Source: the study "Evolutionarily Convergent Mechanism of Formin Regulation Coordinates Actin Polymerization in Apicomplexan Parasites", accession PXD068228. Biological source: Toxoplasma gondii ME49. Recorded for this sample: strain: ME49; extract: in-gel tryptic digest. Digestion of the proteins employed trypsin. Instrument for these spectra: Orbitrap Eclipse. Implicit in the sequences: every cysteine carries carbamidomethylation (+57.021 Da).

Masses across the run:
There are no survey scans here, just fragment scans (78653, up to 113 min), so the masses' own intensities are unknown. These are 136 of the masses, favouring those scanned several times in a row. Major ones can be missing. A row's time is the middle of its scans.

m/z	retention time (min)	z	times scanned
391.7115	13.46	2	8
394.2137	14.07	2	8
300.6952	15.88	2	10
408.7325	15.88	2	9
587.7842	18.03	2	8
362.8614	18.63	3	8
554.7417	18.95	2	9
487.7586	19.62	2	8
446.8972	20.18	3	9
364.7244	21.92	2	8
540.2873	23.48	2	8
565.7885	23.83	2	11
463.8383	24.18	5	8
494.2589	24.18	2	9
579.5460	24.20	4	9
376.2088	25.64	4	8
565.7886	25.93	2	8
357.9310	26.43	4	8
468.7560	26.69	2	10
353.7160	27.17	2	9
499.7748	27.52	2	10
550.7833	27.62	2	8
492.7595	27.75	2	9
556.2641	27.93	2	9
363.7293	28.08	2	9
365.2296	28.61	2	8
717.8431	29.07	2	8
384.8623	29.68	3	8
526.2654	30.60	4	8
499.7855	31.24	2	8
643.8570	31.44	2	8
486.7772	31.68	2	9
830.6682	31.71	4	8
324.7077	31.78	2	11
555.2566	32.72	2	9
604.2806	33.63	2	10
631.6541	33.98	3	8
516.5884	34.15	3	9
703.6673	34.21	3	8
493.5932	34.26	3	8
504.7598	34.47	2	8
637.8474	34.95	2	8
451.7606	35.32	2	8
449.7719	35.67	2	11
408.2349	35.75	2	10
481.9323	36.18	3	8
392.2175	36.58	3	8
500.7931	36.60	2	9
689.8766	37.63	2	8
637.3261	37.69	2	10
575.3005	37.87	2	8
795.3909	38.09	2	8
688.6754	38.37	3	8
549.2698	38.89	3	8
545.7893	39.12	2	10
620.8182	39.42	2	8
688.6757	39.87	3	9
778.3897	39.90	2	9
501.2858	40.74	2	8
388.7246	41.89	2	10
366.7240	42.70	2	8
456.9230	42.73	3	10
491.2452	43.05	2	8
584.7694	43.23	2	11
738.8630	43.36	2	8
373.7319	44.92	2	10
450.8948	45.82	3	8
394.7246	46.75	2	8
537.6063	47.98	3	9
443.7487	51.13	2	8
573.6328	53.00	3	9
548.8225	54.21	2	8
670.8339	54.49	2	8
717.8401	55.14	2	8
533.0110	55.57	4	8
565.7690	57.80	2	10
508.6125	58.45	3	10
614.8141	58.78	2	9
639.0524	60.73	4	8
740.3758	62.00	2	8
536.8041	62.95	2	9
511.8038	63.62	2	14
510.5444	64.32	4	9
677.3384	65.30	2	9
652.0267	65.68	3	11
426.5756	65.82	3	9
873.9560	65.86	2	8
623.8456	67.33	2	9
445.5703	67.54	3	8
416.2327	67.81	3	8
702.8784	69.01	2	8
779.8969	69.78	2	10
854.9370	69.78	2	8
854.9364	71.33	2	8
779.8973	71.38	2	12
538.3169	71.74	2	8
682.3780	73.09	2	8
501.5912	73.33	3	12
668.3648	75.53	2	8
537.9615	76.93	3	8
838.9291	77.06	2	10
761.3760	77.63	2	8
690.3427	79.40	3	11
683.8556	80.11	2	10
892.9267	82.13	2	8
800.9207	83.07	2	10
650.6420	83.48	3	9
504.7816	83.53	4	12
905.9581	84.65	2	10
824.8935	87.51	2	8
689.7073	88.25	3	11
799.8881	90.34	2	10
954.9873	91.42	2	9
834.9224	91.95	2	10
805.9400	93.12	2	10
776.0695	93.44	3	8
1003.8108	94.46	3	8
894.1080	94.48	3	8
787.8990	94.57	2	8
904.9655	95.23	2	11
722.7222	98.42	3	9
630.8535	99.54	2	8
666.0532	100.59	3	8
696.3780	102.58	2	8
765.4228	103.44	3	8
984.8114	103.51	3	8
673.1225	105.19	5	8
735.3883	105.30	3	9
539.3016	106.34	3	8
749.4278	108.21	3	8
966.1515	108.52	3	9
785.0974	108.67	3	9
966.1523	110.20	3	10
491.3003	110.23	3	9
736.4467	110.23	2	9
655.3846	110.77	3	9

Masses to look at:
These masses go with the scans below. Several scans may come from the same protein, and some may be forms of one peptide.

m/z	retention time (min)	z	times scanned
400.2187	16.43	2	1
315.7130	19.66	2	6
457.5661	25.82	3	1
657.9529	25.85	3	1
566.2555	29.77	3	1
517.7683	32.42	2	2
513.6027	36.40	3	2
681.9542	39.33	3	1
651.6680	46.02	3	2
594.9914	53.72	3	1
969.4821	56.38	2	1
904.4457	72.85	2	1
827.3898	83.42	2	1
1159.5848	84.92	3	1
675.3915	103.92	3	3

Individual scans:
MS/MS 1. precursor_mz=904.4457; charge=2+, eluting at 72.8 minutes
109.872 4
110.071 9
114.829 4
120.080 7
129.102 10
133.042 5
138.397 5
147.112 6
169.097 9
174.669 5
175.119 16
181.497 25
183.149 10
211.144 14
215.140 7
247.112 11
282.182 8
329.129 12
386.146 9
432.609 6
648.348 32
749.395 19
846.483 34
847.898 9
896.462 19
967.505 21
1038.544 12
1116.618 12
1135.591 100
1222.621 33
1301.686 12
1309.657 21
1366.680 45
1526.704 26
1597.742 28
Shortlist:
1. LPACGSSPAAFTPFTQR (very high)
Explained peaks: 120.080 imm(F), 133.042 imm(C(cam)), 169.097 PA internal, 175.119 y(1)+, 183.149 a(2)+, 211.144 b(2)+, 282.182 b(3)+, 329.129 PAC internal, 648.348 y(5)+, 749.395 y(6)+, 847.898 y(16)++, 896.462 y(7)+, 967.505 y(8)+, 1038.544 y(9)+, 1135.591 y(10)+, 1222.621 y(11)+, 1309.657 y(12)+, 1366.680 y(13)+, 1526.704 y(14)+, 1597.742 y(15)+

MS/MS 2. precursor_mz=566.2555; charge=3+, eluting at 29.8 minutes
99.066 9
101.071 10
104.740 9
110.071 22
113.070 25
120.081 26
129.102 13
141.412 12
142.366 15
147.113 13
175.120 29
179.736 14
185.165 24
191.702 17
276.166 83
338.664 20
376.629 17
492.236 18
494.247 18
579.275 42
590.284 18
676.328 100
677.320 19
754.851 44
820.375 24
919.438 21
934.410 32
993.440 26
Shortlist:
1. GMQRPCFGSPSTDTR (very high)
Explained peaks: 101.071 imm(Q), 120.081 imm(F), 175.120 y(1)+, 276.166 y(2)+, 338.664 y(6)++, 492.236 y(4)+, 579.275 y(5)+, 676.328 y(6)+, 754.851 y(13)++, 820.375 y(8)+, 934.410 b(8)+

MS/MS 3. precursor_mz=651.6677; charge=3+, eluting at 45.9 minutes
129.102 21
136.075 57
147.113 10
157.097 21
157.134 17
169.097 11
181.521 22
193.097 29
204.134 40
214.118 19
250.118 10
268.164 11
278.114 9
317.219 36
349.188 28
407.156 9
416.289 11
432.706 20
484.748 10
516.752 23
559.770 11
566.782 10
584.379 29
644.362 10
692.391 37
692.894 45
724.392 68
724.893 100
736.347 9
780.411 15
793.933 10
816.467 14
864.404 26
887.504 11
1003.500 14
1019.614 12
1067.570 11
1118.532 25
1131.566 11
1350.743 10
Shortlist:
1. VGGYEPPSM[Oxidation]HAVQPAVIGK (very high)
Explained peaks: 129.102 a(2)+, 136.075 imm(Y), 147.113 y(1)+, 157.097 b(2)+, 204.134 y(2)+, 214.118 b(3)+, 278.114 GGY internal, 317.219 y(3)+, 407.156 GGYE internal, 416.289 y(4)+, 584.379 y(6)+, 692.391 y(14)-CH4SO++, 692.894 y(14)-CH4SO++ M+1, 724.392 y(14)++, 724.893 y(14)++ M+1, 780.411 y(15)-NH3++, 1019.614 y(10)+, 1350.743 y(13)+

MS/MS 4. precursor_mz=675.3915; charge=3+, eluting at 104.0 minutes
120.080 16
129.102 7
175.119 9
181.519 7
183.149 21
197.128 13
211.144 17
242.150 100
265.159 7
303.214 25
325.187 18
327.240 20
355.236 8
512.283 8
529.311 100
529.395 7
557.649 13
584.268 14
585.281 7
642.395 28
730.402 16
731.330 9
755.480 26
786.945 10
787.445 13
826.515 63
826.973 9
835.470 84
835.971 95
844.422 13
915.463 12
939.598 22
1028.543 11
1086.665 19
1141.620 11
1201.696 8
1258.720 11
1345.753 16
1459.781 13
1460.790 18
Shortlist:
1. AGLLPLNSGDFIALIPEKR (very high)
Explained peaks: 120.080 imm(F), 175.119 y(1)+, 183.149 LP-CO internal, 211.144 LP internal, 242.150 b(3)+, 265.159 y(4)++, 303.214 y(2)+, 325.187 PLN internal, 327.240 a(4)+, 355.236 b(4)+, 512.283 y(4)-NH3+, 529.311 y(4)+, 584.268 PLNSGD internal, 642.395 y(5)+, 730.402 y(13)++, 755.480 y(6)+, 786.945 y(14)++, 787.445 y(14)++ M+1, 826.515 y(7)+, 835.470 y(15)++, 835.971 y(15)++ M+1, 939.598 y(8)+, 1086.665 y(9)+, 1201.696 y(10)+, 1258.720 y(11)+, 1345.753 y(12)+, 1459.781 y(13)+, 1460.790 y(13)+ M+1

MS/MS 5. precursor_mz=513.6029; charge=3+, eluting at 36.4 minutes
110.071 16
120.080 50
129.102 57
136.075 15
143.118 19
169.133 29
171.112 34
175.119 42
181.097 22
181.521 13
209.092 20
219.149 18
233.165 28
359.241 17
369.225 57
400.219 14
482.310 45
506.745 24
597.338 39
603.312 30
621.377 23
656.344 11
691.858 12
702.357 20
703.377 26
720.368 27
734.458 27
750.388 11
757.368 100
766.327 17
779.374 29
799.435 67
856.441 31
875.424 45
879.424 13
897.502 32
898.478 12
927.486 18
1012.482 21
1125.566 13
Shortlist:
1. VGASVLHGDIGQETR (very high)
Explained peaks: 110.071 imm(H), 129.102 a(2)+, 175.119 y(1)+, 506.745 y(9)++, 656.344 y(12)++, 691.858 y(13)++, 703.377 y(6)+, 720.368 y(14)++, 875.424 y(8)+, 1012.482 y(9)+, 1125.566 y(10)+

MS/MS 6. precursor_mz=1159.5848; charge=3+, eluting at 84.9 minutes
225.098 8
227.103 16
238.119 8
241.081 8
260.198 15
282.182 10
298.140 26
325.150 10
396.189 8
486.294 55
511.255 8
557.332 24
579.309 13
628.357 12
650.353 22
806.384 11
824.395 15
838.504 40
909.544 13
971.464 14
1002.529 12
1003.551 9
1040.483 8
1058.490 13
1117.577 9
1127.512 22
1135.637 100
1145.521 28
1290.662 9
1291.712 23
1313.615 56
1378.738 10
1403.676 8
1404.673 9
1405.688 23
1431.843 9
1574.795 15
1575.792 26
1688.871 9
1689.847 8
Shortlist:
1. HSPVASSSAFSSPAPSASALTSASGVPEAPLAAPELK (high)
Explained peaks: 225.098 b(2)+, 227.103 PE internal, 260.198 y(2)+, 282.182 APL internal, 298.140 PEA internal, 486.294 y(4)+, 511.255 PAPSAS internal, 557.332 y(5)+, 628.357 y(6)+, 806.384 b(9)-H2O+, 824.395 b(9)+, 838.504 y(8)+, 909.544 y(9)+, 971.464 b(10)+, 1040.483 b(11)-H2O+, 1058.490 b(11)+, 1127.512 b(12)-H2O+, 1135.637 y(11)+, 1145.521 b(12)+, 1291.712 y(13)+, 1313.615 b(14)+, 1378.738 y(14)+

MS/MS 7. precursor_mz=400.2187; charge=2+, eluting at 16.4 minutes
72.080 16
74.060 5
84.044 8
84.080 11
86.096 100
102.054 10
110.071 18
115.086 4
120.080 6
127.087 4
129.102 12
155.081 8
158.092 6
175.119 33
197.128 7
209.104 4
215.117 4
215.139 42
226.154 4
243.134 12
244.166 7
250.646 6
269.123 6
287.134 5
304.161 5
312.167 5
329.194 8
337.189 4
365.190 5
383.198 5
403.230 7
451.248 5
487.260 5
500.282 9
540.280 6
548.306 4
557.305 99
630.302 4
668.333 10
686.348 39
Shortlist:
1. LEGPVER (very high)
Explained peaks: 72.080 imm(V), 84.044 imm(E-H2O), 86.096 imm(L/I), 102.054 imm(E), 127.087 GP-CO internal, 155.081 GP internal, 158.092 y(1)-NH3+, 175.119 y(1)+, 197.128 PV internal, 215.139 a(2)+, 243.134 b(2)+, 250.646 y(4)++, 287.134 y(2)-NH3+, 304.161 y(2)+, 403.230 y(3)+, 500.282 y(4)+, 540.280 y(5)-NH3+, 557.305 y(5)+, 668.333 y(6)-H2O+, 686.348 y(6)+

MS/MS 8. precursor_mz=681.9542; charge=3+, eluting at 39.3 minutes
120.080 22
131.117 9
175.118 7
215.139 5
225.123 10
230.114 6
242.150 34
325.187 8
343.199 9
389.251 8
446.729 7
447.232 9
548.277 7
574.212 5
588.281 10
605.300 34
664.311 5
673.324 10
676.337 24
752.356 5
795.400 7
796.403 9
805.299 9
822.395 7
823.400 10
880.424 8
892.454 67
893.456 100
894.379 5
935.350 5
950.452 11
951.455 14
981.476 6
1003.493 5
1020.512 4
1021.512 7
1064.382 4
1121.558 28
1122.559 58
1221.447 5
Shortlist:
1. SHACSFDEETGFAGGTGTGR (high)
Explained peaks: 120.080 imm(F), 175.118 y(1)+, 548.277 y(6)+, 605.300 y(7)+, 676.337 y(8)+, 805.299 b(7)+, 823.400 y(9)+, 880.424 y(10)+, 981.476 y(11)+, 1221.447 b(11)+

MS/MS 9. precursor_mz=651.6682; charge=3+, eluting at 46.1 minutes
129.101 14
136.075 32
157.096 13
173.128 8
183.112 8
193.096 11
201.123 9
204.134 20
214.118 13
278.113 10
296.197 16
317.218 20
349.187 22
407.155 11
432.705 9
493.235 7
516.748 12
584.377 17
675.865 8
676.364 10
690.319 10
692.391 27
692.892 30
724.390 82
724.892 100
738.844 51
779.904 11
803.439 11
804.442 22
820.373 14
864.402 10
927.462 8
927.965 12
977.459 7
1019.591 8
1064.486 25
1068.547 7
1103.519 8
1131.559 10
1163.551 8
The same precursor as scan 3 and at about the same time. The peaks in common include scan 3's b(2)+, b(3)+, y(2)+, y(3)+, y(6)+, y(10)+ and y(14)++.
Shortlist:
1. VGGYEPPSM[Oxidation]HAVQPAVIGK (very high)
Explained peaks: 129.101 a(2)+, 136.075 imm(Y), 157.096 b(2)+, 204.134 y(2)+, 214.118 b(3)+, 278.113 GGY internal, 317.218 y(3)+, 407.155 GGYE internal, 584.377 y(6)+, 675.865 y(13)++, 676.364 y(13)++ M+1, 692.391 y(14)-CH4SO++, 692.892 y(14)-CH4SO++ M+1, 724.390 y(14)++, 724.892 y(14)++ M+1, 779.904 y(15)-H2O++, 927.462 y(18)++, 927.965 y(18)++ M+1, 1019.591 y(10)+

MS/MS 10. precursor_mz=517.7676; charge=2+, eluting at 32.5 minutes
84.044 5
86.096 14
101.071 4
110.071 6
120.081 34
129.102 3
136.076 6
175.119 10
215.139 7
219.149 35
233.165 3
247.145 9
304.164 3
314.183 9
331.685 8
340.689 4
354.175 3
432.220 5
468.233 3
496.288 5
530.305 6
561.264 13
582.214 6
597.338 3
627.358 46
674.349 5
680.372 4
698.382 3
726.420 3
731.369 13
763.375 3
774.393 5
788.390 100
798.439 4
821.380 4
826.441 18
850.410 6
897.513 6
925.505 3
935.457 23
Shortlist:
1. VFGGIEQER (very high)
Explained peaks: 84.044 imm(E-H2O), 86.096 imm(L/I), 101.071 imm(Q), 120.081 imm(F), 175.119 y(1)+, 219.149 a(2)+, 247.145 b(2)+, 304.164 b(3)+, 432.220 y(3)+, 468.233 y(8)++, 561.264 y(4)+, 674.349 y(5)+, 731.369 b(7)+, 788.390 y(7)+, 935.457 y(8)+
Likely co-fragmented peptide: RLPETTQVPGQAVR/3 at m/z 517.96, with 496.288 b(4)+, 530.305 y(5)+, 597.338 b(5)+, 627.358 y(6)+, 698.382 b(6)+, 826.441 b(7)+, 925.505 b(8)+

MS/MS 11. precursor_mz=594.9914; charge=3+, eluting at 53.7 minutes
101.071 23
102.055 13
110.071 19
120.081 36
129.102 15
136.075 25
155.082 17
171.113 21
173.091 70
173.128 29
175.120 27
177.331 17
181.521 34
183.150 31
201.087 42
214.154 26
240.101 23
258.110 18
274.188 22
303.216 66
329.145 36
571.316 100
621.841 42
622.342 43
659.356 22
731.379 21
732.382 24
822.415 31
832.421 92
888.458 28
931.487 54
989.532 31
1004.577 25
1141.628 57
Shortlist:
1. AEQLVTPLVTESPDKR (very high)
Explained peaks: 101.071 imm(Q), 102.055 imm(E), 173.091 a(2)+, 175.120 y(1)+, 201.087 b(2)+, 240.101 EQ-H2O internal, 258.110 EQ internal, 303.216 y(2)+, 329.145 b(3)+, 571.316 y(10)++, 621.841 y(11)++, 622.342 y(11)++ M+1, 832.421 y(7)+, 931.487 y(8)+, 1141.628 y(10)+

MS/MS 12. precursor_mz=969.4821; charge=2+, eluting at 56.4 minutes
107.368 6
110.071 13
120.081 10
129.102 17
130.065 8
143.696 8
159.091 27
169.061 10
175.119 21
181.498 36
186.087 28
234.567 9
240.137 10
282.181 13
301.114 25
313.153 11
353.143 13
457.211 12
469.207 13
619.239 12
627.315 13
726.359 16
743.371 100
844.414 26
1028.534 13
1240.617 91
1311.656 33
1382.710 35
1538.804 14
Shortlist:
1. NADVGVAAPDALTPNAGEQK (very high)
Explained peaks: 129.102 y(1)-H2O+, 169.061 b(2)-NH3+, 186.087 b(2)+, 240.137 AAP internal, 301.114 b(3)+, 313.153 TPN internal, 457.211 b(5)+, 469.207 PNAGE internal, 627.315 b(7)+, 743.371 y(7)+, 844.414 y(8)+, 1028.534 y(10)+, 1240.617 y(12)+, 1311.656 y(13)+, 1382.710 y(14)+, 1538.804 y(16)+

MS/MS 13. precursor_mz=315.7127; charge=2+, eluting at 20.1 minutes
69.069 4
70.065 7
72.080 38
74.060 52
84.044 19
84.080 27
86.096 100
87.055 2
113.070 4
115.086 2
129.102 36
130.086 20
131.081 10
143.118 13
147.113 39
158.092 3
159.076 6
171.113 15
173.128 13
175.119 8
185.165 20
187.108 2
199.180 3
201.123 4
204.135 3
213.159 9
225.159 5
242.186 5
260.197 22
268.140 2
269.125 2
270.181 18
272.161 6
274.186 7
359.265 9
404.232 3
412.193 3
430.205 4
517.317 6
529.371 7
Shortlist: no peptide assigned

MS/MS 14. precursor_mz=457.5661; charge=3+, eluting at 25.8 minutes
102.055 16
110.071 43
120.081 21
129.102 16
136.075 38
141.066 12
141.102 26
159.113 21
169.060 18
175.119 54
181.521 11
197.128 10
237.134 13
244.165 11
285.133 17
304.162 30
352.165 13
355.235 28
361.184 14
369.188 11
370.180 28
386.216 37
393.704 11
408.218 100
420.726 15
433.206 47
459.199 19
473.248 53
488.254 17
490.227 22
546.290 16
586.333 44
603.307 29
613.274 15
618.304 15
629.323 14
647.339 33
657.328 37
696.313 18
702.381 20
Shortlist:
1. HFSSPGTALSPNR (very high)
Explained peaks: 110.071 imm(H), 120.081 imm(F), 175.119 y(1)+, 285.133 b(2)+, 369.188 y(3)-NH3+, 386.216 y(3)+, 408.218 y(8)++, 459.199 b(4)+, 473.248 y(4)+, 586.333 y(5)+, 613.274 b(6)+, 696.313 b(7)-H2O+

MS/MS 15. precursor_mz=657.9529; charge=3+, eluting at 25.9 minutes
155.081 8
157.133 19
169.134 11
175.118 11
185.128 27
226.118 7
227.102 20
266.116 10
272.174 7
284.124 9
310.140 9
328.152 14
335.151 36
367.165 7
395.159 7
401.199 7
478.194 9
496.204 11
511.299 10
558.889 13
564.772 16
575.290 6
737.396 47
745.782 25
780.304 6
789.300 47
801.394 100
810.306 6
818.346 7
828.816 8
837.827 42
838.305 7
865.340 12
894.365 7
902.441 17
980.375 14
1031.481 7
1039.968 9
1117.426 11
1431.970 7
Shortlist:
1. ALLPSGGSGDHDEQASDCR (very high)
Explained peaks: 157.133 a(2)+, 175.118 y(1)+, 185.128 b(2)+, 335.151 y(2)+, 558.889 y(16)+++, 745.782 y(14)++, 780.304 y(15)-H2O++, 789.300 y(15)++, 828.816 y(16)-H2O++, 837.827 y(16)++, 865.340 y(7)+, 894.365 y(17)++, 980.375 y(8)+, 1117.426 y(9)+
Likely co-fragmented peptide: EGPETPEGVM[Oxidation]PR/2 at m/z 657.80, with 272.174 y(2)+, 284.124 b(3)+, 801.394 y(7)+, 902.441 y(8)+, 1031.481 y(9)+

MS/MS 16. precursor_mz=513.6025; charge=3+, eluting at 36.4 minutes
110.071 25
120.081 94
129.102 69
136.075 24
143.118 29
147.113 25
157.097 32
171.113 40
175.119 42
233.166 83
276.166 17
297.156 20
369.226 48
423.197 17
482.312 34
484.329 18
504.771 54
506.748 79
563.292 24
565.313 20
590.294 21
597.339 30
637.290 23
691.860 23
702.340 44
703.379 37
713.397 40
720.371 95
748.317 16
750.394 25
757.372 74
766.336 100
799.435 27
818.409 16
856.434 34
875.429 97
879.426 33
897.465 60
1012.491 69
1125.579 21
Same precursor as scan 5 and at about the same time. Shared peaks include scan 5's y(1)+, y(6)+, y(8)+, y(9)+, y(9)++, y(10)+, y(13)++ and y(14)++.
Shortlist:
1. VGASVLHGDIGQETR (very high)
Explained peaks: 110.071 imm(H), 129.102 a(2)+, 143.118 IG-CO internal, 157.097 b(2)+, 171.113 IG internal, 175.119 y(1)+, 276.166 y(2)+, 297.156 b(4)-H2O+, 506.748 y(9)++, 563.292 y(10)++, 590.294 y(5)+, 691.860 y(13)++, 703.379 y(6)+, 720.371 y(14)++, 818.409 y(7)+, 875.429 y(8)+, 1012.491 y(9)+, 1125.579 y(10)+

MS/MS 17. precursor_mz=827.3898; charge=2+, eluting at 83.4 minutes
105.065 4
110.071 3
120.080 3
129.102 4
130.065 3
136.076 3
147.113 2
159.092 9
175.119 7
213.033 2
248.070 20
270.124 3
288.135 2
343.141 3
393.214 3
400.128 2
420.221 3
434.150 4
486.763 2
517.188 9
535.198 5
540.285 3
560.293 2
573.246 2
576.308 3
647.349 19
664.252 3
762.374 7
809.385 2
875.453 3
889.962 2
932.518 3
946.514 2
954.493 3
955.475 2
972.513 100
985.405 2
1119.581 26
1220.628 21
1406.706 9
Shortlist:
1. SCWTFPLDAGVSSAR (very high)
Explained peaks: 120.080 imm(F), 159.092 imm(W), 175.119 y(1)+, 248.070 b(2)+, 270.124 WT-H2O internal, 288.135 WT internal, 420.221 y(4)+, 434.150 b(3)+, 486.763 y(10)++, 517.188 b(4)-H2O+, 535.198 b(4)+, 560.293 y(11)++, 576.308 y(6)+, 647.349 y(7)+, 664.252 b(5)-H2O+, 762.374 y(8)+, 875.453 y(9)+, 954.493 y(10)-H2O+, 972.513 y(10)+, 1119.581 y(11)+, 1220.628 y(12)+, 1406.706 y(13)+

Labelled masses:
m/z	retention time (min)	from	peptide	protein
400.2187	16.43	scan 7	LEGPVER	CRT
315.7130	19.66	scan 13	no label	-
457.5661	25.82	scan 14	HFSSPGTALSPNR	CRT
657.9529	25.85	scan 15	ALLPSGGSGDHDEQASDCR	CRT
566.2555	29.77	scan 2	GMQRPCFGSPSTDTR	CRT
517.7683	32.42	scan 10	VFGGIEQER	ER membrane protein complex subunit 4 (A0A125YWT1)
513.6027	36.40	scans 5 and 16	VGASVLHGDIGQETR	RNA helicase (A0A7J6KF94)
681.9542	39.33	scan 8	SHACSFDEETGFAGGTGTGR	CRT
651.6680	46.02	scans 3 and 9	VGGYEPPSM[Oxidation]HAVQPAVIGK	CRT
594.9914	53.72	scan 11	AEQLVTPLVTESPDKR	RNA helicase (A0A7J6KF94)
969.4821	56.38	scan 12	NADVGVAAPDALTPNAGEQK	CRT
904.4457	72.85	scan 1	LPACGSSPAAFTPFTQR	CRT
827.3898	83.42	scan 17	SCWTFPLDAGVSSAR	ER membrane protein complex subunit 4 (A0A125YWT1)
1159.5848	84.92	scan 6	HSPVASSSAFSSPAPSASALTSASGVPEAPLAAPELK	CRT
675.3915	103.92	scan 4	AGLLPLNSGDFIALIPEKR	ER membrane protein complex subunit 4 (A0A125YWT1)

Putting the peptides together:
- Scans 1, 2, 3, 6, 7, 8, 9, 12, 14 and 15: 9 peptides of Chloroquine resistance transporter (CRT, A0A059XKS9). These scans cover residues 62-81, 133-169, 183-189, 257-275, 280-294, 790-806 and 831-882 of its 890 residues.
- Scans 4, 10 and 17: 3 peptides of ER membrane protein complex subunit 4 (TGME49_259000, A0A125YWT1). These scans cover residues 14-28, 133-141 and 202-220 of its 229 residues.
- Scans 5, 11 and 16: 2 peptides of RNA helicase (TGRH88_001160, A0A7J6KF94). These scans cover residues 869-883 and 1131-1146 of its 1236 residues.